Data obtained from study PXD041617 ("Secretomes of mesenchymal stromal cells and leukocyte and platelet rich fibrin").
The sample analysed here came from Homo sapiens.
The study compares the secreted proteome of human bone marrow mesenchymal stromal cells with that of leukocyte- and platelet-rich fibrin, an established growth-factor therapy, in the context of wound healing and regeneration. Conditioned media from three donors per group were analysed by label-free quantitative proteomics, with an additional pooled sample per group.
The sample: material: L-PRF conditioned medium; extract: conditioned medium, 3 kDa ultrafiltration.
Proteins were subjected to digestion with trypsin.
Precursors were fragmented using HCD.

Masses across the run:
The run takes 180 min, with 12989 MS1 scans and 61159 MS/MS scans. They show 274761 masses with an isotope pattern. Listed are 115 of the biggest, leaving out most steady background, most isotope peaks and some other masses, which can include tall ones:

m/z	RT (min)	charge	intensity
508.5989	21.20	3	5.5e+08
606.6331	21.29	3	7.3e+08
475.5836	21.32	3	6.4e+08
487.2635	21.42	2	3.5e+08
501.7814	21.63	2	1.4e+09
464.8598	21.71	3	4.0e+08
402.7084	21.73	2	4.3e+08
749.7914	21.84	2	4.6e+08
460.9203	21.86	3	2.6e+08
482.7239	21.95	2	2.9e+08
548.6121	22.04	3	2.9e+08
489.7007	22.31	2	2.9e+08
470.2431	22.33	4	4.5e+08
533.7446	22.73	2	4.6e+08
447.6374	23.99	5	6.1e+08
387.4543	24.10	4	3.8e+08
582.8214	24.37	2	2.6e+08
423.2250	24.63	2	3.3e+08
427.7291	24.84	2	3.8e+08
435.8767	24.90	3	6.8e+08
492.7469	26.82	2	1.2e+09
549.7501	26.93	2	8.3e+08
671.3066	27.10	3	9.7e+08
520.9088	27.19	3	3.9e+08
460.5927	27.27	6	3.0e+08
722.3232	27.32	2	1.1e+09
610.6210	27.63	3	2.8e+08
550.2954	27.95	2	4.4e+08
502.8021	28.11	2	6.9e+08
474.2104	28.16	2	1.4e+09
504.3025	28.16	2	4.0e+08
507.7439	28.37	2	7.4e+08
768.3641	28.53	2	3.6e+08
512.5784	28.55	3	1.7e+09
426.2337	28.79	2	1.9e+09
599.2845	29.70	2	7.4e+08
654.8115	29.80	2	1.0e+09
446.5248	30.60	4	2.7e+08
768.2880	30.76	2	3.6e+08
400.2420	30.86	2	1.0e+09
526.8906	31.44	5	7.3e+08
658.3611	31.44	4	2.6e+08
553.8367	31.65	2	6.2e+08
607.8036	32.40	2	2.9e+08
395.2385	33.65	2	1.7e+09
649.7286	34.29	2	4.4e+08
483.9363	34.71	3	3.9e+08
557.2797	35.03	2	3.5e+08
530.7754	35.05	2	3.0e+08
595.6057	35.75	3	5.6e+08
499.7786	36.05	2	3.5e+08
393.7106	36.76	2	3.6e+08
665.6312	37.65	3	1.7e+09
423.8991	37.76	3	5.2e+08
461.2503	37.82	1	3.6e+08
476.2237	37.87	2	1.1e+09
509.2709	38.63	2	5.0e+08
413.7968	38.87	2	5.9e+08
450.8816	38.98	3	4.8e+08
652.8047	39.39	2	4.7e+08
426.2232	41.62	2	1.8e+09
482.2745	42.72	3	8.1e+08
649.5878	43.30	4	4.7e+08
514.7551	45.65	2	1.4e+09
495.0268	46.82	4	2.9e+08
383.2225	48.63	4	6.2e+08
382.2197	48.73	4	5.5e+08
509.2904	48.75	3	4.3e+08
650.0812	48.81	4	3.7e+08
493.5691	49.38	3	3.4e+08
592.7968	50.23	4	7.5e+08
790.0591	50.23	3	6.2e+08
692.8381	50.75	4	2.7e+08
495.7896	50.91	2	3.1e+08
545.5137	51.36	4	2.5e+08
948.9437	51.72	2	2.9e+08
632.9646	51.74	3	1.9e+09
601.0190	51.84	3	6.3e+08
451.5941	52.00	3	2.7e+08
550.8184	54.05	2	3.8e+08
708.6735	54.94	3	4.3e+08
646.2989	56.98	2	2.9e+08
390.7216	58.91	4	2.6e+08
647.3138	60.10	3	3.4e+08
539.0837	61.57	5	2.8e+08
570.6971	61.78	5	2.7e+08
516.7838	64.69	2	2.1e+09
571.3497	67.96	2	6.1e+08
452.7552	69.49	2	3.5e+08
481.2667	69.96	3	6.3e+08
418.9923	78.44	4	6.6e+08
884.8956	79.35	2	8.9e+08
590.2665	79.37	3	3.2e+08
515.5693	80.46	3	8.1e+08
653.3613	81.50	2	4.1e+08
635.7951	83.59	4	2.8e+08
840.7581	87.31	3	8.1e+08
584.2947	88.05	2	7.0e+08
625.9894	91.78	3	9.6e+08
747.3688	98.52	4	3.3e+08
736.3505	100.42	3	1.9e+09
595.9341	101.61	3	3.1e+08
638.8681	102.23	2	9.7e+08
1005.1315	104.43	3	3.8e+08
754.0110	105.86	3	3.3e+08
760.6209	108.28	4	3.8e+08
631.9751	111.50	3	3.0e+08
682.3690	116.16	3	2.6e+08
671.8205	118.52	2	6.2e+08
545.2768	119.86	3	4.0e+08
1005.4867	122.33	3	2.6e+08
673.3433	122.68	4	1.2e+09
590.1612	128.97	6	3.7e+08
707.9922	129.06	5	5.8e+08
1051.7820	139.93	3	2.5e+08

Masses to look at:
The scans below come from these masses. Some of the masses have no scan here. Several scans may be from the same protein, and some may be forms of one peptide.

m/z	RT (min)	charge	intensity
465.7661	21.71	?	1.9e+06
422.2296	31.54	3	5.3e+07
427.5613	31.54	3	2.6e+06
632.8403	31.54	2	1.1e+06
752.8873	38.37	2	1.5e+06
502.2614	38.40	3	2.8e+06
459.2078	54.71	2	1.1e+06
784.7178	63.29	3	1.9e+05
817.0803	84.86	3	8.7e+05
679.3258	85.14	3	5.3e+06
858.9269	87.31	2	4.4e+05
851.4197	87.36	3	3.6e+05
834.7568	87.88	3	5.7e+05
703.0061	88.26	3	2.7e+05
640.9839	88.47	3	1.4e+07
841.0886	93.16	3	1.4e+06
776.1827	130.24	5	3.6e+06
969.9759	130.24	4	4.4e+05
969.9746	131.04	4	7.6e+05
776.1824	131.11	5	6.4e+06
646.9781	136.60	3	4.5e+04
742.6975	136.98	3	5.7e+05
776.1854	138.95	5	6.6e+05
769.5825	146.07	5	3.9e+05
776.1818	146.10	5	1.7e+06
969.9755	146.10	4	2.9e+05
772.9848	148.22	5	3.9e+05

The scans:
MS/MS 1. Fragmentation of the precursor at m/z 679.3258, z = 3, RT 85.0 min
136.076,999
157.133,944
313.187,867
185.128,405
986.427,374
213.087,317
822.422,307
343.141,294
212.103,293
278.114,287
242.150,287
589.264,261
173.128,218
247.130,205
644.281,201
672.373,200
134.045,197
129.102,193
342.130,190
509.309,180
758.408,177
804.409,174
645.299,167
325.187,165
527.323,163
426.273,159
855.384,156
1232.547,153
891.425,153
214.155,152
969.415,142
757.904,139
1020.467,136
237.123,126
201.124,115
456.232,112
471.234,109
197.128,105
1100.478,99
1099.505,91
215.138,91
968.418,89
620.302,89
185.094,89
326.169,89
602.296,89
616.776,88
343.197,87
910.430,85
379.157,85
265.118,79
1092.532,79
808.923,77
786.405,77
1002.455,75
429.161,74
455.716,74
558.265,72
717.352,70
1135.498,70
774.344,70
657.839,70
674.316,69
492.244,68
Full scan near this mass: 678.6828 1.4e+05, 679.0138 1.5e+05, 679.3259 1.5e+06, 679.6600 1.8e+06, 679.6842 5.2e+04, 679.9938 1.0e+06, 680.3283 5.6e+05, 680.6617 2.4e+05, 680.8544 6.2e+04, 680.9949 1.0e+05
ID: AIQLTYNPDESSKPNMID, very high, 99%
Marked peaks: 134.045 is y1, 136.076 is imm Y, 157.133 is a2, 185.094 is internal PD-CO, 185.128 is b2, 197.128 is internal LT-H2O, 212.103 is internal NP, 213.087 is internal PD, 214.155 is internal IQ-CO, 215.138 is internal LT, 237.123 is internal TY-CO, 242.150 is internal IQ, 247.130 is y2, 265.118 is internal TY, 278.114 is internal YN, 313.187 is b3, 325.187 is internal QLT-H2O, 342.130 is internal PDE, 343.141 is internal PNM, 343.197 is internal QLT, 426.273 is b4, 429.161 is internal PDES, 492.244 is internal LTYN, 509.309 is b5-H2O, 527.323 is b5, 589.264 is y5, 616.776 is y11 2+, 672.373 is b6-H2O, 717.352 is y6, 786.405 is b7-H2O, 891.425 is y8, 1002.455 is y9-H2O, 1020.467 is y9, 1135.498 is y10, 1232.547 is y11

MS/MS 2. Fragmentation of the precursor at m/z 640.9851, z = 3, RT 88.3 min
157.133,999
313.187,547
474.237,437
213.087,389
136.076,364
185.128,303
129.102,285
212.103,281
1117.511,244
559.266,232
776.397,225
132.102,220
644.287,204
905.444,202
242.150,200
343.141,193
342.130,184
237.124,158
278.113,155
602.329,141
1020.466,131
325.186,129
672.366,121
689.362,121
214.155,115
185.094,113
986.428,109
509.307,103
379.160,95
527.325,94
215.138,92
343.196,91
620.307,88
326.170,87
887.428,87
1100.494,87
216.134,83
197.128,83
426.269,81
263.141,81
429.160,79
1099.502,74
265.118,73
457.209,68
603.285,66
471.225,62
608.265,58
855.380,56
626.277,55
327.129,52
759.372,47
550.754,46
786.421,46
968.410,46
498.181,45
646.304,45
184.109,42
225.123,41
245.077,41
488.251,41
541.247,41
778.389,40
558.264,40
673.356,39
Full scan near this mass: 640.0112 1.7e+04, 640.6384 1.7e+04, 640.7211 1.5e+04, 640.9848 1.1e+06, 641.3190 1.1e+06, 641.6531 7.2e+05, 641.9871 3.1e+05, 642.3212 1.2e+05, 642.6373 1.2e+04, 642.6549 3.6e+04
Relative to scan 1, the neutral mass is about 115.02 Da lighter. Shared peaks include that scan's b2, b3, b4 and b5. Moved by the same mass: scan 1's y5 to 474.237 (y4 here), y6 to 602.329 (y5 here), y8 to 776.397 (y7 here), y9 to 905.444 (y8 here), y10 to 1020.466 (y9 here).
ID: AIQLTYNPDESSKPNMI, very high, 99%
Marked peaks: 132.102 is y1, 136.076 is imm Y, 157.133 is a2, 184.109 is internal NP-CO, 185.094 is internal PD-CO, 185.128 is b2, 197.128 is internal LT-H2O, 212.103 is internal NP, 213.087 is internal PD, 214.155 is internal IQ-CO, 215.138 is internal LT, 216.134 is internal SK, 237.124 is internal TY-CO, 242.150 is internal IQ, 245.077 is internal DE, 263.141 is y2, 265.118 is internal TY, 278.113 is internal YN, 313.187 is b3, 325.186 is internal QLT-H2O, 327.129 is internal NPD, 342.130 is internal PDE, 343.141 is internal PNM, 343.196 is internal QLT, 379.160 is internal TYN, 426.269 is b4, 429.160 is internal PDES, 457.209 is y4-NH3, 474.237 is y4, 509.307 is b5-H2O, 527.325 is b5, 550.754 is y10-NH3 2+, 559.266 is y10 2+, 602.329 is y5, 644.287 is internal PDESSK, 672.366 is b6-H2O, 673.356 is b6-NH3, 689.362 is y6, 759.372 is y7-NH3, 776.397 is y7, 786.421 is b7-H2O, 887.428 is y8-H2O, 905.444 is y8, 1020.466 is y9, 1099.502 is y10-H2O, 1100.494 is y10-NH3, 1117.511 is y10

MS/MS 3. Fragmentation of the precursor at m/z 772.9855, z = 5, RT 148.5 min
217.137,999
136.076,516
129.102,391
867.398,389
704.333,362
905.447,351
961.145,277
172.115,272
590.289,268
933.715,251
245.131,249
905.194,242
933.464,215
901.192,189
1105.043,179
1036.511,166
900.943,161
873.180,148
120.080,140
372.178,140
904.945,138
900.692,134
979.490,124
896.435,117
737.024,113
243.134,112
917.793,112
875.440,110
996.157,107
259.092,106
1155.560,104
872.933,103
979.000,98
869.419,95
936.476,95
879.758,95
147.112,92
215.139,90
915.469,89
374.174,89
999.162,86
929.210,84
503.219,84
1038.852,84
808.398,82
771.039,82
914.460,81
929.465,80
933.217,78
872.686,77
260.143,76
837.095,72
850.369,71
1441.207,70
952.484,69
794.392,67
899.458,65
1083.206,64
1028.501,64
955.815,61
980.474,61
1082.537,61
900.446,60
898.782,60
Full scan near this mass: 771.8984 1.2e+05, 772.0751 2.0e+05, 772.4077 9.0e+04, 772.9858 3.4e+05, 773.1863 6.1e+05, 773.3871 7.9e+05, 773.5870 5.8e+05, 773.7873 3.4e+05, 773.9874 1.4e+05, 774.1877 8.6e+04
ID: MLEEIMKYEASILTHDSSIRYLQEIYNSNNQK, very high, 99%
Marked peaks: 129.102 is y1-H2O, 136.076 is imm Y, 147.112 is y1, 215.139 is internal LT, 217.137 is a2, 243.134 is internal LE, 245.131 is b2, 259.092 is internal EE, 260.143 is internal MK, 372.178 is internal LEE, 374.174 is b3, 503.219 is b4, 590.289 is y5, 704.333 is y6, 737.024 is y18 3+, 808.398 is y20 3+, 850.369 is y7-NH3, 867.398 is y7, 875.440 is b7, 898.782 is y23 3+, 961.145 is b24 3+, 979.000 is y16 2+, 980.474 is y8, 996.157 is y25 3+, 1036.511 is y17 2+, 1038.852 is y26 3+, 1082.537 is y27 3+, 1105.043 is y18 2+, 1155.560 is y19 2+, 1441.207 is b24 2+

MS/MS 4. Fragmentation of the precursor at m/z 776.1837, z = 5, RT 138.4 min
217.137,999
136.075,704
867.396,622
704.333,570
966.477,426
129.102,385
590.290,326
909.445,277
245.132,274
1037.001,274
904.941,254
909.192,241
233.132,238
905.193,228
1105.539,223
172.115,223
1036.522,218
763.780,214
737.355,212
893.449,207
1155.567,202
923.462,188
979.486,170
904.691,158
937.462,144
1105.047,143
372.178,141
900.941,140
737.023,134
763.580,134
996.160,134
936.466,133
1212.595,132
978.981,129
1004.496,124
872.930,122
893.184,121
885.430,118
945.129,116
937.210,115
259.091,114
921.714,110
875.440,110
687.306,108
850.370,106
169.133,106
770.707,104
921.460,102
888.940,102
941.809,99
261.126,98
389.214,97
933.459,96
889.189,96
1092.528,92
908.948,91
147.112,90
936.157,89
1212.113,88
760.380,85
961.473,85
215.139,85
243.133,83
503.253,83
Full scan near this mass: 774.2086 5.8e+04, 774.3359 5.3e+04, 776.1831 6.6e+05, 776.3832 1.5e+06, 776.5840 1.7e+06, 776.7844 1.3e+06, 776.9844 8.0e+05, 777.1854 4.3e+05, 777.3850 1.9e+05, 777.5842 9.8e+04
Relative to scan 3, this peptide measures about 15.99 Da heavier. The peaks in common include that scan's y6, y7, y16 2+, y17 2+, y18 2+, y18 3+, y19 2+ and y25 3+. Moved by the same mass, divided by the ion's charge: that scan's b24 3+ to 966.477.
ID: MLEEIM(+15.99)KYEASILTHDSSIRYLQEIYNSNNQK, high, 85%; alternatively M(+15.99)LEEIMKYEASILTHDSSIRYLQEIYNSNNQK, very low, 15%
Same sequence; the site is what is uncertain.
Marked peaks under the best match: 129.102 is y1-H2O, 136.075 is imm Y, 147.112 is y1, 215.139 is internal LT, 217.137 is a2, 233.132 is internal IM(+15.99)-CO, 243.133 is internal LE, 245.132 is b2, 259.091 is internal EE, 261.126 is internal IM(+15.99), 372.178 is internal LEE, 389.214 is y3, 503.253 is y4, 590.290 is y5, 687.306 is y6-NH3, 704.333 is y6, 737.023 is y18 3+, 737.355 is y18 3+ isotope, 770.707 is y19 3+, 850.370 is y7-NH3, 867.396 is y7, 923.462 is b23 3+, 941.809 is y24 3+, 966.477 is b24 3+, 978.981 is y16 2+, 979.486 is y16 2+ isotope, 996.160 is y25 3+, 1036.522 is y17 2+, 1105.047 is y18 2+, 1105.539 is y18 2+ isotope, 1155.567 is y19 2+, 1212.113 is y20 2+

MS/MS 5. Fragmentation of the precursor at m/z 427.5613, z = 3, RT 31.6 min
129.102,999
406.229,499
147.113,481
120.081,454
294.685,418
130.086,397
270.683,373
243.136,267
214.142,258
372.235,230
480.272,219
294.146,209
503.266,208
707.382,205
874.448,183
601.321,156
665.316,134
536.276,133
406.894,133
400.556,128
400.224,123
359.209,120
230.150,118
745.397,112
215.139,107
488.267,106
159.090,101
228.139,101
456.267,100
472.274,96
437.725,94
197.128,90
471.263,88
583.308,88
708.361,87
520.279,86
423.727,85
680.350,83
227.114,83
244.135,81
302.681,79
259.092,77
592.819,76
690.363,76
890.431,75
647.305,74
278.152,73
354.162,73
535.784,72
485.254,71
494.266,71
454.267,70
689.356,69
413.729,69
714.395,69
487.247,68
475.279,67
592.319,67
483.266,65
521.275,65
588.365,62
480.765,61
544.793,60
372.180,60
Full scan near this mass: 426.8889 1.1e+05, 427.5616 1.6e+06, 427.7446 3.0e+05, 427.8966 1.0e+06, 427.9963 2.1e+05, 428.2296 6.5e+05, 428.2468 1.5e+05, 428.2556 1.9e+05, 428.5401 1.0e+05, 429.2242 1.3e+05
ID: SRKMLEEIM(+15.99)K, very high, 99%
Marked peaks: 129.102 is y1-H2O, 130.086 is y1-NH3, 147.113 is y1, 227.114 is b2-NH3, 230.150 is y2-CH4SO, 243.136 is b4-H2O 2+, 294.146 is y2, 372.235 is b3, 406.229 is prec-CH4SO 3+, 437.725 is b7 2+, 472.274 is y4-CH4SO, 475.279 is a4, 485.254 is b8-H2O 2+, 494.266 is b8 2+, 503.266 is b4, 536.276 is y4, 601.321 is y5-CH4SO, 647.305 is y5-H2O, 665.316 is y5, 745.397 is b6, 874.448 is b7

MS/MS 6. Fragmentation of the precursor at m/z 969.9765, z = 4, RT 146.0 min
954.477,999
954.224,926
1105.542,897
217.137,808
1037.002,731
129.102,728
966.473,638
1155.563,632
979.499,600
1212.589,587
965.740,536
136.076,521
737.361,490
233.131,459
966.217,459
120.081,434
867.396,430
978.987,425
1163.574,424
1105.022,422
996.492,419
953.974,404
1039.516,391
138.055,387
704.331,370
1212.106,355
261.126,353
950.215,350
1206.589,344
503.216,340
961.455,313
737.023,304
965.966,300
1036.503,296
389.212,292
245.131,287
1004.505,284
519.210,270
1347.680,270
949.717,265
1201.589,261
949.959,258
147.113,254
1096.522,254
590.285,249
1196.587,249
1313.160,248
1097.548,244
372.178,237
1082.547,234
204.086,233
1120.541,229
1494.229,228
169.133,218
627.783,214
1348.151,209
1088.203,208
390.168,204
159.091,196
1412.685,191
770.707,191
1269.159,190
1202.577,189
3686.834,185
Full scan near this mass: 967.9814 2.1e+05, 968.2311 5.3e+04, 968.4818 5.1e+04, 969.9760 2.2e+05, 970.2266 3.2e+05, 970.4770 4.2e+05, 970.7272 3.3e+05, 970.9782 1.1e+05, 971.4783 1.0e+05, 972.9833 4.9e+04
Same neutral mass as scan 4, in a different charge state, but 8 min later. A modification may sit on another residue here, which would move the fragments between the two sites. Shared peaks include scan 4's y7, y16 2+, y17 2+, y18 2+, y18 3+, y19 2+, y19 3+ and y20 2+.
ID: M(+15.99)LEEIMKYEASILTHDSSIRYLQEIYNSNNQK, very high, 98%
Marked peaks: 129.102 is y1-H2O, 136.076 is imm Y, 147.113 is y1, 233.131 is a2, 261.126 is b2, 372.178 is internal LEE, 389.212 is y3, 390.168 is b3, 503.216 is internal EEIM, 519.210 is b4, 590.285 is y5, 627.783 is b10 2+, 704.331 is y6, 737.023 is y18 3+, 737.361 is y18 3+ isotope, 770.707 is y19 3+, 867.396 is y7, 953.974 is prec-CH4SO 4+, 954.224 is prec-CH4SO 4+ isotope, 954.477 is prec-CH4SO 4+ 2nd isotope, 966.473 is b24 3+, 978.987 is y16 2+, 1036.503 is y17 2+, 1082.547 is y27 3+, 1096.522 is b27 3+, 1105.022 is y18 2+, 1155.563 is y19 2+, 1163.574 is b29 3+, 1201.589 is b30 3+, 1212.106 is y20 2+, 1347.680 is y23 2+

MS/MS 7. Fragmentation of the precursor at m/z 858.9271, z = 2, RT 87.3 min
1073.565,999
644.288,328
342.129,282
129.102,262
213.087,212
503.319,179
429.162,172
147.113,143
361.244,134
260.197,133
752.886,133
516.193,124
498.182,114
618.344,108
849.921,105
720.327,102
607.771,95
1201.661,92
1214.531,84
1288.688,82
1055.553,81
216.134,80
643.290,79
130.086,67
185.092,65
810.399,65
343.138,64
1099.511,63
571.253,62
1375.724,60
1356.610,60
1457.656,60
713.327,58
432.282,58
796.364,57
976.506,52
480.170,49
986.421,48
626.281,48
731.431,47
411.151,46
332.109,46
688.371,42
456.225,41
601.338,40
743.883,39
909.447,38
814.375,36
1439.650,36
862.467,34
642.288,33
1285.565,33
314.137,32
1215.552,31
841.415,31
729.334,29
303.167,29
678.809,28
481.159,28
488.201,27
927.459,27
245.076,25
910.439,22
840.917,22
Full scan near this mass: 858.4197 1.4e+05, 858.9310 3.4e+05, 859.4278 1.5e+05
ID: PDESSKPNMIDAATLK, very high, 99%
Marked peaks: 129.102 is y1-H2O, 130.086 is y1-NH3, 147.113 is y1, 185.092 is a2, 213.087 is b2, 216.134 is internal SK, 245.076 is internal DE, 260.197 is y2, 303.167 is internal SSK, 314.137 is a3, 332.109 is internal DES, 342.129 is b3, 361.244 is y3, 411.151 is b4-H2O, 429.162 is b4, 432.282 is y4, 456.225 is internal PNMI, 488.201 is a5, 498.182 is b5-H2O, 503.319 is y5, 516.193 is b5, 571.253 is internal PNMID, 601.338 is y11 2+, 607.771 is b11 2+, 618.344 is y6, 626.281 is b6-H2O, 642.288 is internal PNMIDA, 643.290 is b12 2+, 644.288 is b6, 678.809 is b13 2+, 688.371 is y13 2+, 720.327 is b14-H2O 2+, 729.334 is b14 2+, 731.431 is y7, 743.883 is y14-H2O 2+, 752.886 is y14 2+, 810.399 is y15 2+, 849.921 is prec-H2O 2+, 862.467 is y8, 976.506 is y9, 986.421 is b9, 1055.553 is y10-H2O, 1073.565 is y10, 1099.511 is b10, 1201.661 is y11, 1214.531 is b11, 1285.565 is b12, 1288.688 is y12, 1356.610 is b13, 1375.724 is y13, 1439.650 is b14-H2O, 1457.656 is b14

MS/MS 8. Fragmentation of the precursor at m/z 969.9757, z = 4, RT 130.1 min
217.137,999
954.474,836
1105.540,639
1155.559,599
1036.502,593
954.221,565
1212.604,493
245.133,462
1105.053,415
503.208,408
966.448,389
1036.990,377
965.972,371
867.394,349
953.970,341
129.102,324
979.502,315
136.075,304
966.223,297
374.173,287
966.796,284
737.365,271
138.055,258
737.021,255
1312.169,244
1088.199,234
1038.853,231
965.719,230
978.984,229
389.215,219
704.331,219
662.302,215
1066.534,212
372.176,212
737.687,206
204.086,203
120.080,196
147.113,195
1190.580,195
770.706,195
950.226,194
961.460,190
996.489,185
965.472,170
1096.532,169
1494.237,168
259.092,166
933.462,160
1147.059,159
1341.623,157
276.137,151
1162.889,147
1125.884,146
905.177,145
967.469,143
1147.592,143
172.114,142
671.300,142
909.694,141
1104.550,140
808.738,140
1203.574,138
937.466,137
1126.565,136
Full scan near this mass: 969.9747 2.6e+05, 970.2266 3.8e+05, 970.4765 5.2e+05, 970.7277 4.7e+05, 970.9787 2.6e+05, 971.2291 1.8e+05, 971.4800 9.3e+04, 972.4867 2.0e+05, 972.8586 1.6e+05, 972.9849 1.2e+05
The same precursor as scan 6, but 16 min earlier. A modification may sit on another residue here, which would move the fragments between the two sites. The peaks in common include that scan's y3, y6, y7, y16 2+, y17 2+, y18 3+, y19 2+ and y19 3+.
ID: MLEEIM(+15.99)KYEASILTHDSSIRYLQEIYNSNNQK, very high, 99%
Marked peaks: 129.102 is y1-H2O, 136.075 is imm Y, 147.113 is y1, 217.137 is a2, 245.133 is b2, 259.092 is internal EE, 276.137 is internal M(+15.99)K, 372.176 is internal LEE, 374.173 is b3, 389.215 is y3, 503.208 is b4, 662.302 is b11-H2O 2+, 671.300 is b11 2+, 704.331 is y6, 737.021 is y18 3+, 770.706 is y19 3+, 867.394 is y7, 953.970 is prec-CH4SO 4+, 954.221 is prec-CH4SO 4+ isotope, 954.474 is prec-CH4SO 4+ 2nd isotope, 965.472 is prec-H2O 4+, 965.719 is prec-NH3 4+, 965.972 is prec-NH3 4+ isotope, 966.223 is prec-NH3 4+ 2nd isotope, 978.984 is y16 2+, 1036.502 is y17 2+, 1038.853 is y26 3+, 1096.532 is b27 3+, 1104.550 is b19 2+, 1105.053 is y18 2+, 1147.059 is y19-NH3 2+, 1155.559 is y19 2+, 1190.580 is b10-CH4SO, 1203.574 is y20-NH3 2+, 1312.169 is y22 2+, 1341.623 is b11

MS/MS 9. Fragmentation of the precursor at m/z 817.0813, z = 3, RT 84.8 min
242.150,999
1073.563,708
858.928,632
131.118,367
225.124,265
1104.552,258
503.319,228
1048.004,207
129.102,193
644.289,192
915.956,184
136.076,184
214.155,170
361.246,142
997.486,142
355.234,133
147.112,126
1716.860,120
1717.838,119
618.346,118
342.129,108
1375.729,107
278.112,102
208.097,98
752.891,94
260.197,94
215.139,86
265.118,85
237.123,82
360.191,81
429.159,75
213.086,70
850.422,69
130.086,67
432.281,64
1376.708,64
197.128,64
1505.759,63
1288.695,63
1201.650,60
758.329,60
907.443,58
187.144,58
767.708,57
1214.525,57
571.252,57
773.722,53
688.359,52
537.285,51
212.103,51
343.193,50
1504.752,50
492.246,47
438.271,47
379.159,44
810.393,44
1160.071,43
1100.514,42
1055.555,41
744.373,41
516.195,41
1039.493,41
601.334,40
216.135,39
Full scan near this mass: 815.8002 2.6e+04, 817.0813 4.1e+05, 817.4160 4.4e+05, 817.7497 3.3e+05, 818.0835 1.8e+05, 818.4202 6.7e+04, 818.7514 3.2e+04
Compared with scan 7, this peptide measures about 732.38 Da heavier. The peaks in common include that scan's y10, y11, y11 2+, y12, y13, y13 2+, y14 2+ and y15 2+.
ID: IQLTYNPDESSKPNMIDAATLK, very high, 99%
Marked peaks: 129.102 is y1-H2O, 130.086 is y1-NH3, 136.076 is imm Y, 147.112 is y1, 187.144 is internal LT-CO, 197.128 is internal LT-H2O, 212.103 is internal NP, 213.086 is internal PD, 214.155 is a2, 215.139 is internal LT, 216.135 is internal SK, 225.124 is b2-NH3, 237.123 is internal TY-CO, 242.150 is b2, 260.197 is y2, 265.118 is internal TY, 278.112 is internal YN, 342.129 is internal PDE, 355.234 is b3, 361.246 is y3, 379.159 is internal TYN, 429.159 is internal PDES, 432.281 is y4, 438.271 is b4-H2O, 492.246 is internal LTYN, 503.319 is y5, 516.195 is internal PDESS, 537.285 is y10 2+, 571.252 is internal PNMID, 601.334 is y11 2+, 618.346 is y6, 644.289 is internal PDESSK, 688.359 is y13 2+, 744.373 is y14-NH3 2+, 752.891 is y14 2+, 810.393 is y15 2+, 850.422 is y16-NH3 2+, 858.928 is y16 2+, 907.443 is b16-H2O 2+, 915.956 is y17 2+, 997.486 is y18 2+, 1039.493 is y19-NH3 2+, 1048.004 is y19 2+, 1055.555 is y10-H2O, 1073.563 is y10, 1104.552 is y20 2+, 1160.071 is y21-NH3 2+, 1201.650 is y11, 1288.695 is y12, 1375.729 is y13, 1504.752 is y14, 1505.759 is y14 isotope, 1716.860 is y16

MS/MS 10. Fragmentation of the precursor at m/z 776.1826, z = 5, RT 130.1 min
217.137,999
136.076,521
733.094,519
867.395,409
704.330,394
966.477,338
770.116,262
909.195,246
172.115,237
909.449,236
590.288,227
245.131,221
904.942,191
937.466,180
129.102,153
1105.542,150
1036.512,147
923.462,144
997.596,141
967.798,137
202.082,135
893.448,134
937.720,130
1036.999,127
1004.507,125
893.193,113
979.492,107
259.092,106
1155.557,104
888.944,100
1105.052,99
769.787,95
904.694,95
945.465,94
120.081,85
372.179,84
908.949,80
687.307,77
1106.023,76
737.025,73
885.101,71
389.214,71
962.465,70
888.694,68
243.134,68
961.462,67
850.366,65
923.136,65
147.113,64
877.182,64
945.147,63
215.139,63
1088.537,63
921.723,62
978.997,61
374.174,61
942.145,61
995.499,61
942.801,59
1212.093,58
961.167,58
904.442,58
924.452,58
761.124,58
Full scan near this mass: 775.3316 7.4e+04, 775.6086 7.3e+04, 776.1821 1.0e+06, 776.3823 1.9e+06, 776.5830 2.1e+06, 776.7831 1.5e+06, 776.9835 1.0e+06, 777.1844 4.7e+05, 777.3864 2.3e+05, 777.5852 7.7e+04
Same neutral mass as scan 6, in a different charge state, but 16 min earlier. A modification may sit on another residue here, which would move the fragments between the two sites. The peaks in common include scan 6's y5, y6, y7, y16 2+, y17 2+, y18 3+, y19 2+ and y20 2+.
ID: MLEEIM(+15.99)KYEASILTHDSSIRYLQEIYNSNNQK, high, 90%
Marked peaks: 129.102 is y1-H2O, 136.076 is imm Y, 147.113 is y1, 202.082 is internal NS, 215.139 is internal LT, 217.137 is a2, 243.134 is internal LE, 245.131 is b2, 259.092 is internal EE, 372.179 is internal LEE, 374.174 is b3, 389.214 is y3, 590.288 is y5, 687.307 is y6-NH3, 704.330 is y6, 737.025 is y18 3+, 850.366 is y7-NH3, 867.395 is y7, 923.462 is b23 3+, 962.465 is y8-H2O, 966.477 is b24 3+, 978.997 is y16 2+, 979.492 is y16 2+ isotope, 1036.512 is y17 2+, 1155.557 is y19 2+, 1212.093 is y20 2+

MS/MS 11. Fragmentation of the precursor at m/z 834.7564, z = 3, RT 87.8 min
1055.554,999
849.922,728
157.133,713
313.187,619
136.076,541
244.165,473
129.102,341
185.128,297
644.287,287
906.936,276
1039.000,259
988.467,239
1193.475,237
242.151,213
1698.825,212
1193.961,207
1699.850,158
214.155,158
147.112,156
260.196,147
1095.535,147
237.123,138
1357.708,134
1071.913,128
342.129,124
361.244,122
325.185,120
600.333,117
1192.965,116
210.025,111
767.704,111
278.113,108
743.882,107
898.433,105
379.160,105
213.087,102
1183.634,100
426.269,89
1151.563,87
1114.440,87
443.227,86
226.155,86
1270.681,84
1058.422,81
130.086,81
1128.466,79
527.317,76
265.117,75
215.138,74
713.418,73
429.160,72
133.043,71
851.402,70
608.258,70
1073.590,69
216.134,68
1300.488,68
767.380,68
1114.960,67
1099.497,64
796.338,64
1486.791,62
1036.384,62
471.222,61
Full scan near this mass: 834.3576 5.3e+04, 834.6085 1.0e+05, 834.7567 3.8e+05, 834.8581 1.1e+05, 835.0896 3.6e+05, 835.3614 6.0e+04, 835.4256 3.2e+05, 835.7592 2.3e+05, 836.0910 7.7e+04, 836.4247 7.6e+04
Compared with scan 9, the neutral mass is about 53.03 Da heavier. Recurring here: that scan's y1, y2 and y3.
ID: AIQLTYNPDESSKPNMID(-18.01)AATLK, moderate, 80%
Marked peaks: 129.102 is y1-H2O, 130.086 is y1-NH3, 136.076 is imm Y, 147.112 is y1, 157.133 is a2, 185.128 is b2, 213.087 is internal PD, 214.155 is internal IQ-CO, 215.138 is internal LT, 216.134 is internal SK, 226.155 is internal KP, 237.123 is internal TY-CO, 242.151 is internal IQ, 260.196 is y2, 265.117 is internal TY, 278.113 is internal YN, 313.187 is b3, 342.129 is internal PDE, 361.244 is y3, 379.160 is internal TYN, 426.269 is b4, 429.160 is internal PDES, 527.317 is b5, 600.333 is y6, 644.287 is internal PDESSK, 713.418 is y7, 743.882 is y14 2+, 849.922 is y16 2+, 898.433 is y17-NH3 2+, 906.936 is y17 2+, 988.467 is y18 2+, 1039.000 is y19 2+, 1055.554 is y10, 1095.535 is y20 2+, 1183.634 is y11, 1270.681 is y12, 1357.708 is y13, 1698.825 is y16

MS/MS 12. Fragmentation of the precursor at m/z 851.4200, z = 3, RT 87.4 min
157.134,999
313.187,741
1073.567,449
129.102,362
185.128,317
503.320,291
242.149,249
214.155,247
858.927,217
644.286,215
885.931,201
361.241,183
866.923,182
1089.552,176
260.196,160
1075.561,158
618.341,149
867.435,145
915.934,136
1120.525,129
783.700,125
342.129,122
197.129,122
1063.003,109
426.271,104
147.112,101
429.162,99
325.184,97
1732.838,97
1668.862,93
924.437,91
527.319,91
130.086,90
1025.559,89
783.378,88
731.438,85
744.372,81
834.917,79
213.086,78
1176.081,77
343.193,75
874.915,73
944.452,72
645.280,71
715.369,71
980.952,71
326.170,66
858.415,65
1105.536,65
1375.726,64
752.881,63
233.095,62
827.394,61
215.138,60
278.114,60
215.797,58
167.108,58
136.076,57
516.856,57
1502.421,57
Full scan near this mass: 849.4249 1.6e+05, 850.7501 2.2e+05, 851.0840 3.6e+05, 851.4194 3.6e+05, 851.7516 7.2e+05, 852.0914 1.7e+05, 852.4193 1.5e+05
ID: none found

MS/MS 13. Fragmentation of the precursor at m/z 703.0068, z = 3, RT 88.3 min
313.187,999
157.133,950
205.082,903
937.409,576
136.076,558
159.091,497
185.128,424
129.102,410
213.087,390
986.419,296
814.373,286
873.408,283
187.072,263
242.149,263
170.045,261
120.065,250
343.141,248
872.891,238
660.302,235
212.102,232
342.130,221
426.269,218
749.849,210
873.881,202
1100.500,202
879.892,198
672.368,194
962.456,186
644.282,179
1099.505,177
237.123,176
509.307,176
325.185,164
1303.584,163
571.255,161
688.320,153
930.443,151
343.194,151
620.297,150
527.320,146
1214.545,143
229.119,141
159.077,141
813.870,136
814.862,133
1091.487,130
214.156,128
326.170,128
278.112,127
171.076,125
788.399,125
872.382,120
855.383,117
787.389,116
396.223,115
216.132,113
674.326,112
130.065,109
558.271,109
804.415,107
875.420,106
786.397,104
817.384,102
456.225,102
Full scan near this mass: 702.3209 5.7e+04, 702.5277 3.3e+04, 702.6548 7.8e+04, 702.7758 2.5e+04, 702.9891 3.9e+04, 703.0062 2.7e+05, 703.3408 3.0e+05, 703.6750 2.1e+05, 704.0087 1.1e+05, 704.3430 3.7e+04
Compared with scan 1, the neutral mass is about 71.04 Da heavier. The peaks in common include that scan's b2, b3, b4 and b5. Moved by the same mass: that scan's y1 to 205.082 (y2 here), y5 to 660.302 (y6 here), y6 to 788.399 (y7 here), y8 to 962.456 (y9 here), y9 to 1091.487 (y10 here).
ID: AIQLTYNPDESSKPNMIDA, very high, 99%
Marked peaks: 136.076 is imm Y, 157.133 is a2, 185.128 is b2, 187.072 is y2-H2O, 205.082 is y2, 212.102 is internal NP, 213.087 is internal PD, 214.156 is internal IQ-CO, 216.132 is internal SK, 229.119 is internal ID, 242.149 is internal IQ, 278.112 is internal YN, 313.187 is b3, 325.185 is internal QLT-H2O, 342.130 is internal PDE, 343.141 is internal PNM, 343.194 is internal QLT, 426.269 is b4, 456.225 is internal PNMI, 509.307 is b5-H2O, 527.320 is b5, 571.255 is internal PNMID, 660.302 is y6, 672.368 is b6-H2O, 787.389 is b7-NH3, 788.399 is y7, 804.415 is b7, 875.420 is y8, 962.456 is y9, 1091.487 is y10, 1214.545 is b11-H2O, 1303.584 is y12

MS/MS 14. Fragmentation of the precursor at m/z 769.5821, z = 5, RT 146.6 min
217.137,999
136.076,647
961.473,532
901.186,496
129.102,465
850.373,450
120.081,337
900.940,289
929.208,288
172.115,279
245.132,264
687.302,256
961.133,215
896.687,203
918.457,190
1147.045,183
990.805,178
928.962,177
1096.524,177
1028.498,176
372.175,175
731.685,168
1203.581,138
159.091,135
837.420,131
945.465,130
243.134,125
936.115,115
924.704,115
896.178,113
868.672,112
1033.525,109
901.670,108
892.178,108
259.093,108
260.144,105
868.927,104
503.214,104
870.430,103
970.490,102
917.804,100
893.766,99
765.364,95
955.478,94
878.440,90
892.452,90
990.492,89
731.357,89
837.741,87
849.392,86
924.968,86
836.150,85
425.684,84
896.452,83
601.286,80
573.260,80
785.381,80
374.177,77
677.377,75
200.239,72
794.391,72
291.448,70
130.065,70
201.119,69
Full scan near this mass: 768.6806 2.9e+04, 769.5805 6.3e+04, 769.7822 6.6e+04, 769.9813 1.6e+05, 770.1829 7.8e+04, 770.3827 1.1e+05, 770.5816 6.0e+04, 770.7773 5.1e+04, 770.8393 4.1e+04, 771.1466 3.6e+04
ID: MLEEIMKYEASILTHDSSIRYLQEIYNSN(-17.03)NQK, very low, 15%; alternatively MLEEIMKYEASILTHDSSIRYLQEIYNSNN(-17.03)QK, very low, 15%; alternatively MLEEIMKYEASILTHDSSIRYLQEIYNSNNQ(-17.03)K, very low, 5%
Same sequence; the site is what is uncertain.
Marked peaks under the best match: 129.102 is y1-H2O, 136.076 is imm Y, 217.137 is a2, 243.134 is internal LE, 245.132 is b2, 259.093 is internal EE, 372.175 is internal LEE, 374.177 is b3, 425.684 is y7 2+, 503.214 is b4, 573.260 is y5, 687.302 is y6, 731.357 is b19 3+, 731.685 is b19 3+ isotope, 837.741 is b21 3+, 850.373 is y7, 918.457 is y15-NH3 2+, 936.115 is y24 3+, 961.133 is b24 3+, 961.473 is y16-H2O 2+, 970.490 is y16 2+, 990.492 is y25 3+, 1096.524 is b19 2+, 1147.045 is y19 2+, 1203.581 is y20 2+

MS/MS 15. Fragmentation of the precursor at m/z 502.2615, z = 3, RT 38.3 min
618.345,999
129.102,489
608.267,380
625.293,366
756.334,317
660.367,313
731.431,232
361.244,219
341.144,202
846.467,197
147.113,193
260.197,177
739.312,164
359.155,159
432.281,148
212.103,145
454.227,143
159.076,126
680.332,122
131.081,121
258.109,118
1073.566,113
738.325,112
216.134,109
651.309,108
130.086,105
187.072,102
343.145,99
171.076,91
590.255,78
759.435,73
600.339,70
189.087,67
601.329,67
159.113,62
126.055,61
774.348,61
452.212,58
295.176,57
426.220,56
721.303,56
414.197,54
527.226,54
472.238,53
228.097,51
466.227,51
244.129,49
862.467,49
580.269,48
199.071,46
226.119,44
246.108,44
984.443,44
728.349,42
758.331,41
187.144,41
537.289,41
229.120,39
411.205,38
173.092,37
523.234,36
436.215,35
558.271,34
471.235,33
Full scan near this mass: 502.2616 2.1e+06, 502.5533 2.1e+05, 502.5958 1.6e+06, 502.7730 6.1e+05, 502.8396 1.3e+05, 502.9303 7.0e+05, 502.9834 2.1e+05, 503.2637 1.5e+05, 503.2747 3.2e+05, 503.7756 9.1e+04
Against scan 7, this peptide measures about 212.08 Da lighter. Shared peaks include that scan's y2, y3, y4, y6, y7, y8, y10 and y11 2+. Shifted by that mass: that scan's b9 to 774.348 (b7 here).
ID: ESSKPNMIDAATLK, very high, 99%
Marked peaks: 129.102 is y1-H2O, 130.086 is y1-NH3, 147.113 is y1, 159.076 is internal DA-CO, 173.092 is internal AT, 187.072 is internal DA, 189.087 is a2, 199.071 is b2-H2O, 212.103 is internal PN, 216.134 is internal SK, 226.119 is internal AAT-H2O, 229.120 is internal ID, 244.129 is internal AAT, 258.109 is internal DAA, 260.197 is y2, 343.145 is internal PNM, 359.155 is internal DAAT, 361.244 is y3, 414.197 is b4-H2O, 432.281 is y4, 471.235 is internal KPNM, 537.289 is y10 2+, 600.339 is y6-H2O, 601.329 is y11 2+, 618.345 is y6, 625.293 is b6-H2O, 731.431 is y7, 756.334 is b7-H2O, 774.348 is b7, 862.467 is y8, 984.443 is b9-H2O, 1073.566 is y10

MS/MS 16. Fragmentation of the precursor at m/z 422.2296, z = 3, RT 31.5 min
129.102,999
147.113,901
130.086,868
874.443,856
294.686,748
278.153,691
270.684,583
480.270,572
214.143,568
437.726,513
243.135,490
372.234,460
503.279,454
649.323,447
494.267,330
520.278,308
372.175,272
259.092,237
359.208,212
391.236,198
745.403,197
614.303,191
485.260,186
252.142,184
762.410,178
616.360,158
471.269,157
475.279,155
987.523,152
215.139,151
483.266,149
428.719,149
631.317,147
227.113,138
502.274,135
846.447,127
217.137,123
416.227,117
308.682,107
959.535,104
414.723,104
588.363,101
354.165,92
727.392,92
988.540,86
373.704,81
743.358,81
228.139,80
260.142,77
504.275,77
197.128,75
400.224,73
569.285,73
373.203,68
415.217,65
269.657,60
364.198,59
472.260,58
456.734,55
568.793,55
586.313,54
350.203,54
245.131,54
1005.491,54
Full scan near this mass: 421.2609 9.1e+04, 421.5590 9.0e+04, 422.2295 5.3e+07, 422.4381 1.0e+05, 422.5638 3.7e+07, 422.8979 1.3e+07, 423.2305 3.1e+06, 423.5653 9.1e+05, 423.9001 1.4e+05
Against scan 5, this peptide measures about 16.00 Da lighter. Recurring here: that scan's b3, b4, b6, b7, b7 2+, b8 2+ and y1. Moved by the same mass: scan 5's y2 to 278.153, y4 to 520.278, y5 to 649.323.
ID: SRKMLEEIMK, very high, 99%
Marked peaks: 129.102 is y1-H2O, 130.086 is y1-NH3, 147.113 is y1, 217.137 is internal ML-CO, 227.113 is b2-NH3, 243.135 is b4-H2O 2+, 245.131 is internal ML, 252.142 is b4 2+, 259.092 is internal EE, 260.142 is y2-H2O, 278.153 is y2, 308.682 is b5 2+, 354.165 is internal LEE-H2O, 364.198 is b6-H2O 2+, 372.175 is internal LEE, 372.234 is b3, 373.203 is b6 2+, 391.236 is y3, 416.227 is prec-H2O 3+, 428.719 is b7-H2O 2+, 437.726 is b7 2+, 475.279 is a4, 485.260 is b4-H2O, 494.267 is b8 2+, 502.274 is y4-H2O, 503.279 is b4, 520.278 is y4, 588.363 is a5, 616.360 is b5, 631.317 is y5-H2O, 649.323 is y5, 727.392 is b6-H2O, 745.403 is b6, 762.410 is y6, 846.447 is a7, 874.443 is b7, 959.535 is a8, 987.523 is b8

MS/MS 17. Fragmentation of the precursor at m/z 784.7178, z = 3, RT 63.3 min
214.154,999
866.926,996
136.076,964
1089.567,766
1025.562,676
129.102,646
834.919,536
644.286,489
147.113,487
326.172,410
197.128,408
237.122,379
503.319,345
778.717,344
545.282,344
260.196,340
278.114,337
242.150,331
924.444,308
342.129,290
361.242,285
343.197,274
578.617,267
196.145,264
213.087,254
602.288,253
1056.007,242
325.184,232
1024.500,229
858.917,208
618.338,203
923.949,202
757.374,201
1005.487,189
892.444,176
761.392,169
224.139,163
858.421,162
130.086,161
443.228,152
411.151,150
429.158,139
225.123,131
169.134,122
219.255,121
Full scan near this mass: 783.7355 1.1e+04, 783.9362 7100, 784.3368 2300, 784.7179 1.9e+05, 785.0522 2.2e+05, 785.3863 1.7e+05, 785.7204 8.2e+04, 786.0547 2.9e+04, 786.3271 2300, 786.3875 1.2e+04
Compared with scan 9, the neutral mass is about 97.09 Da lighter. Shared peaks include scan 9's y1, y2, y3, y5 and y6. Shifted by that mass, divided by the ion's charge: that scan's y20 2+ to 1056.007 (y19 2+ here).
ID: QLTYNPDESSKPNM(+15.99)IDAATLK, high, 95%
Marked peaks: 129.102 is y1-H2O, 130.086 is y1-NH3, 136.076 is imm Y, 147.113 is y1, 213.087 is internal PD, 214.154 is a2, 224.139 is b2-H2O, 225.123 is b2-NH3, 242.150 is b2, 260.196 is y2, 278.114 is internal YN, 325.184 is b3-H2O, 326.172 is b3-NH3, 342.129 is internal PDE, 343.197 is b3, 361.242 is y3, 503.319 is y5, 545.282 is y10 2+, 602.288 is b5-H2O, 618.338 is y6, 644.286 is internal PDESSK, 778.717 is prec-H2O 3+, 858.421 is y16-NH3 2+, 858.917 is y16-NH3 2+ isotope, 866.926 is y16 2+, 923.949 is y17 2+, 924.444 is y17 2+ isotope, 1005.487 is y18 2+, 1025.562 is y10-CH4SO, 1056.007 is y19 2+, 1089.567 is y10

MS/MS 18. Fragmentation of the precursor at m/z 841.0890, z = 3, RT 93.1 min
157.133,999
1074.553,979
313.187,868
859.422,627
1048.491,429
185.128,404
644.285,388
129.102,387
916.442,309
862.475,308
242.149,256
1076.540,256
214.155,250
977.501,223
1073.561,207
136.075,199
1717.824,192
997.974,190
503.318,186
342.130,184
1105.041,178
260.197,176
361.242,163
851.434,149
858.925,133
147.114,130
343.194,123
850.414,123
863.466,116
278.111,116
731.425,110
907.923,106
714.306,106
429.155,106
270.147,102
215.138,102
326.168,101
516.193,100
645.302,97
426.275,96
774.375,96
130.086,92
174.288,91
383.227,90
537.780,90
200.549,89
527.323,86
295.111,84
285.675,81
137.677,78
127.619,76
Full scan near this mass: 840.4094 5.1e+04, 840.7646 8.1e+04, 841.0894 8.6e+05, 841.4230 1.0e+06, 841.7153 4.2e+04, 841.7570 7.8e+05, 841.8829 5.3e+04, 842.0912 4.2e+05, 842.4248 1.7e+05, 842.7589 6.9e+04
Compared with scan 9, this peptide measures about 72.02 Da heavier. The peaks in common include that scan's y1, y2, y3 and y5.
ID: AIQLTYNPDESSKPN(+0.98)MIDAATLK, very high, 99%
Marked peaks: 129.102 is y1-H2O, 130.086 is y1-NH3, 136.075 is imm Y, 147.114 is y1, 157.133 is a2, 185.128 is b2, 214.155 is internal IQ-CO, 215.138 is internal LT, 242.149 is internal IQ, 260.197 is y2, 313.187 is b3, 342.130 is internal PDE, 361.242 is y3, 426.275 is b4, 503.318 is y5, 516.193 is internal PDESS, 527.323 is b5, 537.780 is y10 2+, 731.425 is y7, 850.414 is y16-H2O 2+, 859.422 is y16 2+, 862.475 is y8, 907.923 is y17-NH3 2+, 916.442 is y17 2+, 977.501 is y9, 997.974 is y18 2+, 1048.491 is y19 2+, 1074.553 is y10, 1105.041 is y20 2+, 1717.824 is y16

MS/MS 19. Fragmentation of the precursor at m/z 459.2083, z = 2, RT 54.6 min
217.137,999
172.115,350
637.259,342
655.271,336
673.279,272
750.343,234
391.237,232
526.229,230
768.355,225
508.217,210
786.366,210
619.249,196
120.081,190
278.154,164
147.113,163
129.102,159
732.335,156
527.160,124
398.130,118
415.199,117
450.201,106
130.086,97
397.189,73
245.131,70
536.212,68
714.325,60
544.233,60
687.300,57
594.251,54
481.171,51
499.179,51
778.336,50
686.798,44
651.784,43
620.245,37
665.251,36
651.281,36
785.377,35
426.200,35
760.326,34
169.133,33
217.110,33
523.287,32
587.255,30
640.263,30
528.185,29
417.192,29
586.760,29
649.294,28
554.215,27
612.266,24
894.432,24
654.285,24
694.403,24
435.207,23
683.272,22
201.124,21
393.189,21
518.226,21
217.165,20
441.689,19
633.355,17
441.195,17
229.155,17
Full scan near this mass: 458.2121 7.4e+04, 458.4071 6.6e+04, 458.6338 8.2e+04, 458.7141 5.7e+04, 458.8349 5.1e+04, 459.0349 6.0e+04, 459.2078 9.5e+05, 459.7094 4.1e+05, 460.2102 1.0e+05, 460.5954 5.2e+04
Relative to scan 16, this peptide measures about 347.26 Da lighter. Shared peaks include that scan's y1, y2 and y3. Shifted by that mass: that scan's b8 to 640.263 (b5 here).
ID: MLEEIMK plus an aluminium ion in place of three protons (+23.958 Da), site not determined, high, 90%
Marked peaks: 129.102 is y1-H2O, 130.086 is y1-NH3, 147.113 is y1, 217.137 is a2, 245.131 is b2, 278.154 is y2, 391.237 is y3, 398.130 is internal E(+23.96)IM, 450.201 is prec-H2O 2+, 526.229 is y4-H2O, 544.233 is y4, 612.266 is a5, 640.263 is b5, 655.271 is y5-H2O, 673.279 is y5, 768.355 is y6-H2O, 786.366 is y6

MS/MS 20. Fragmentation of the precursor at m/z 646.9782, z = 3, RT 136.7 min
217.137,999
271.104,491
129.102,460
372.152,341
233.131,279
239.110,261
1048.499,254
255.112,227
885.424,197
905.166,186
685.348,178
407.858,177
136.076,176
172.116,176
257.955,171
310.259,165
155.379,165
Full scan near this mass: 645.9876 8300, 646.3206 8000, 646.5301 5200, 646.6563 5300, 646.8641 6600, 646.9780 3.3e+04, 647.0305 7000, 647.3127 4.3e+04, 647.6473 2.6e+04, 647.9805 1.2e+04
ID: M(+15.99)LEEIMKYEASILTHD, low, 50%; alternatively MLEEIM(+15.99)KYEASILTHD, very low, 35%
Same sequence; the site is what is uncertain.
Marked peaks under the best match: 136.076 is imm Y, 233.131 is a2, 271.104 is y2, 372.152 is y3, 685.348 is y6, 885.424 is y8, 1048.499 is y9

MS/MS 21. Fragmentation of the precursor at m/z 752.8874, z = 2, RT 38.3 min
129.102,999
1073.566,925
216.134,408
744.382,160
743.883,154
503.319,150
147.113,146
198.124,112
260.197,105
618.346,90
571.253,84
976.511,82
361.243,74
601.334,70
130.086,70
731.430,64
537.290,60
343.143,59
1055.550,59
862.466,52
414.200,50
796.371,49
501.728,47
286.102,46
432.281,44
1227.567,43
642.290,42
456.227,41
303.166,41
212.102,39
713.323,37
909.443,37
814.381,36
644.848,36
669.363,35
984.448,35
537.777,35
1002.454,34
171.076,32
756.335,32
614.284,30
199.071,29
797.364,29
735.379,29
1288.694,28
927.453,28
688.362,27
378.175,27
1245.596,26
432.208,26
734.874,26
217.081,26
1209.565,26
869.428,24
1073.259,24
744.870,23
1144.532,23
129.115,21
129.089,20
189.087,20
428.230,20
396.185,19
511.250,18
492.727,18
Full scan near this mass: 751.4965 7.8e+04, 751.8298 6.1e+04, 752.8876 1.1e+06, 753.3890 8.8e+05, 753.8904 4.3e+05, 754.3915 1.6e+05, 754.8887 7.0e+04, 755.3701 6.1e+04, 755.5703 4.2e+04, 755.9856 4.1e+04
Same neutral mass as scan 15, in a different charge state and at about the same time. Shared peaks include that scan's y3, y4, y6, y7, y8, y10, y10 2+ and y11 2+.
ID: ESSKPNMIDAATLK, very high, 99%
Marked peaks: 129.102 is y1-H2O, 130.086 is y1-NH3, 147.113 is y1, 189.087 is a2, 198.124 is internal SK-H2O, 199.071 is b2-H2O, 212.102 is internal PN, 216.134 is internal SK, 217.081 is b2, 260.197 is y2, 286.102 is b3-H2O, 303.166 is internal SSK, 343.143 is internal PNM, 361.243 is y3, 414.200 is b4-H2O, 432.208 is b4, 432.281 is y4, 456.227 is internal PNMI, 492.727 is b9-H2O 2+, 501.728 is b9 2+, 503.319 is y5, 511.250 is b5-H2O, 537.290 is y10 2+, 571.253 is internal PNMID, 601.334 is y11 2+, 614.284 is b12-H2O 2+, 618.346 is y6, 642.290 is internal PNMIDA, 644.848 is y12 2+, 688.362 is y13 2+, 731.430 is y7, 743.883 is prec-H2O 2+, 744.382 is prec-NH3 2+, 756.335 is b7-H2O, 862.466 is y8, 976.511 is y9, 984.448 is b9-H2O, 1002.454 is b9, 1055.550 is y10-H2O, 1073.566 is y10, 1144.532 is b11, 1227.567 is b12-H2O, 1288.694 is y12

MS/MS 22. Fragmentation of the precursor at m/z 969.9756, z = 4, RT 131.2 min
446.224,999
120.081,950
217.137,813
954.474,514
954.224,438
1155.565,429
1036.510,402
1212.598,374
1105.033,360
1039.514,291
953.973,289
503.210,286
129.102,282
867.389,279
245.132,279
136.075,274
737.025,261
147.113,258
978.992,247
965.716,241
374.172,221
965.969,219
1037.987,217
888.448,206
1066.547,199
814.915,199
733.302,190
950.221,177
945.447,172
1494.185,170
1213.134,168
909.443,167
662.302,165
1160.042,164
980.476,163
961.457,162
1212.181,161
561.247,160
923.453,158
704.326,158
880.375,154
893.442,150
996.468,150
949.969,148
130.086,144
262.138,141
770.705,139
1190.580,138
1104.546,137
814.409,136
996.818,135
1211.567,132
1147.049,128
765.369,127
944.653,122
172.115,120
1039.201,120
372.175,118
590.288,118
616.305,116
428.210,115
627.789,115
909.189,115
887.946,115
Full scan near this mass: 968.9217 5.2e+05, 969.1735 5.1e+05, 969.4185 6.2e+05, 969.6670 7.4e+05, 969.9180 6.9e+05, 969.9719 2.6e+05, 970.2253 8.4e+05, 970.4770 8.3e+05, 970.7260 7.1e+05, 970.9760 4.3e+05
Same precursor as scan 8. Shared peaks include scan 8's y6, y7, y16 2+, y17 2+, y18 2+, y18 3+, y19 2+ and y19 3+.
ID: MLEEIM(+15.99)KYEASILTHDSSIRYLQEIYNSNNQK, very high, 99%
Marked peaks: 129.102 is y1-H2O, 130.086 is y1-NH3, 136.075 is imm Y, 147.113 is y1, 217.137 is a2, 245.132 is b2, 372.175 is internal LEE, 374.172 is b3, 446.224 is b7 2+, 503.210 is b4, 590.288 is y5, 616.305 is b5, 627.789 is b10 2+, 662.302 is b11-H2O 2+, 704.326 is y6, 737.025 is y18 3+, 770.705 is y19 3+, 867.389 is y7, 923.453 is b23 3+, 953.973 is prec-CH4SO 4+, 954.224 is prec-CH4SO 4+ isotope, 954.474 is prec-CH4SO 4+ 2nd isotope, 965.716 is prec-NH3 4+, 965.969 is prec-NH3 4+ isotope, 978.992 is y16 2+, 980.476 is y8, 1036.510 is y17 2+, 1104.546 is b19 2+, 1105.033 is y18 2+, 1147.049 is y19-NH3 2+, 1155.565 is y19 2+, 1190.580 is b10-CH4SO, 1211.567 is y30 3+

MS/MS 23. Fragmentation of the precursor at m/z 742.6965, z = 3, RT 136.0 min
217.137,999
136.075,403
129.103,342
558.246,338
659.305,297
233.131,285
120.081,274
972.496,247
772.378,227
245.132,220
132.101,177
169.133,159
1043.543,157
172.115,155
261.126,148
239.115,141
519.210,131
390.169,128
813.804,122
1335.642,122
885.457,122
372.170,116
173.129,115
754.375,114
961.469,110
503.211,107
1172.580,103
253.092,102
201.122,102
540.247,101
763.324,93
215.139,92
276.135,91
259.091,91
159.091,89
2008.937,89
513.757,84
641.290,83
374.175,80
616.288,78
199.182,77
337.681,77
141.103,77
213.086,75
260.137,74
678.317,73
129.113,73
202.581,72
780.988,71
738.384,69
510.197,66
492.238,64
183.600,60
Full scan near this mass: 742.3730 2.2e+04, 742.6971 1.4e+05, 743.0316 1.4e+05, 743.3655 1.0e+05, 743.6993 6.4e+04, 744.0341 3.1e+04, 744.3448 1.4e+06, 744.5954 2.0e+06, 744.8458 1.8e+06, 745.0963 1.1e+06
Relative to scan 6, this peptide measures about 1650.81 Da lighter. Shared peaks include scan 6's b2, b3 and b4.
ID: M(+15.99)LEEIMKYEASILTHDSSI, moderate, 75%; alternatively MLEEIM(+15.99)KYEASILTHDSSI, very low, 20%
Same sequence; the site is what is uncertain.
Marked peaks under the best match: 132.101 is y1, 136.075 is imm Y, 201.122 is y2-H2O, 215.139 is internal LT, 217.137 is internal IM-CO, 233.131 is a2, 239.115 is internal TH, 245.132 is internal IM, 253.092 is internal HD, 259.091 is internal EE, 261.126 is b2, 374.175 is internal EIM, 390.169 is b3, 503.211 is internal EEIM, 519.210 is b4, 540.247 is y5-H2O, 558.246 is y5, 641.290 is y6-H2O, 659.305 is y6, 754.375 is y7-H2O, 763.324 is b6, 772.378 is y7, 885.457 is y8, 972.496 is y9, 1043.543 is y10, 1172.580 is y11, 1335.642 is y12

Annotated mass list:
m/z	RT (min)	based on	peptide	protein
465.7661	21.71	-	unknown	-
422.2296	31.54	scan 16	SRKMLEEIMK	FGG
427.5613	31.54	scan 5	SRKMLEEIM(+15.99)K	FGG
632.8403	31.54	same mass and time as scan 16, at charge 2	SRKMLEEIMK	FGG
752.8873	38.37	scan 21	ESSKPNMIDAATLK	FGG
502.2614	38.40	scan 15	ESSKPNMIDAATLK	FGG
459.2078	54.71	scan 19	MLEEIMK and an aluminium ion in place of three protons (+23.958 Da), position not fixed by the fragments	FGG
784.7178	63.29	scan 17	QLTYNPDESSKPNM(+15.99)IDAATLK	FGG
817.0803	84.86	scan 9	IQLTYNPDESSKPNMIDAATLK	FGG
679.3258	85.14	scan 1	AIQLTYNPDESSKPNMID	FGG
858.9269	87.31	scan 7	PDESSKPNMIDAATLK	FGG
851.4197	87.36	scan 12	unknown	-
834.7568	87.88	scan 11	AIQLTYNPDESSKPNMID(-18.01)AATLK (uncertain)	FGG, if the peptide is right
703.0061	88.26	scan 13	AIQLTYNPDESSKPNMIDA	FGG
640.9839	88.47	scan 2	AIQLTYNPDESSKPNMI	FGG
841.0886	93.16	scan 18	AIQLTYNPDESSKPN(+0.98)MIDAATLK	FGG
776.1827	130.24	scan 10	MLEEIM(+15.99)KYEASILTHDSSIRYLQEIYNSNNQK	FGG
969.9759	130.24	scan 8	MLEEIM(+15.99)KYEASILTHDSSIRYLQEIYNSNNQK	FGG
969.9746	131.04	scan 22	MLEEIM(+15.99)KYEASILTHDSSIRYLQEIYNSNNQK	FGG
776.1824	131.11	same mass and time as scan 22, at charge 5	MLEEIM(+15.99)KYEASILTHDSSIRYLQEIYNSNNQK	FGG
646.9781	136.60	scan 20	M(+15.99)LEEIMKYEASILTHD (site uncertain)	FGG
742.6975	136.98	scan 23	M(+15.99)LEEIMKYEASILTHDSSI (site uncertain)	FGG
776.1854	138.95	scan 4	MLEEIM(+15.99)KYEASILTHDSSIRYLQEIYNSNNQK (site uncertain)	FGG
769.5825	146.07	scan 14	MLEEIMKYEASILTHDSSIRYLQEIYNSN(-17.03)NQK (only a guess)	FGG, if the peptide is right
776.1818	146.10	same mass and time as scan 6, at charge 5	M(+15.99)LEEIMKYEASILTHDSSIRYLQEIYNSNNQK	FGG
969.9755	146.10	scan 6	M(+15.99)LEEIMKYEASILTHDSSIRYLQEIYNSNNQK	FGG
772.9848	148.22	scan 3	MLEEIMKYEASILTHDSSIRYLQEIYNSNNQK	FGG

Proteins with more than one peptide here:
- Scans 1, 2, 3, 4, 5, 6, 7, 8, 9, 10, 13, 15, 16, 17, 18, 19, 20, 21, 22 and 23: 13 peptides of Fibrinogen gamma chain (FGG, P02679). These scans cover residues 89-146 of its 453 residues. Scans 11 and 14 may belong here too.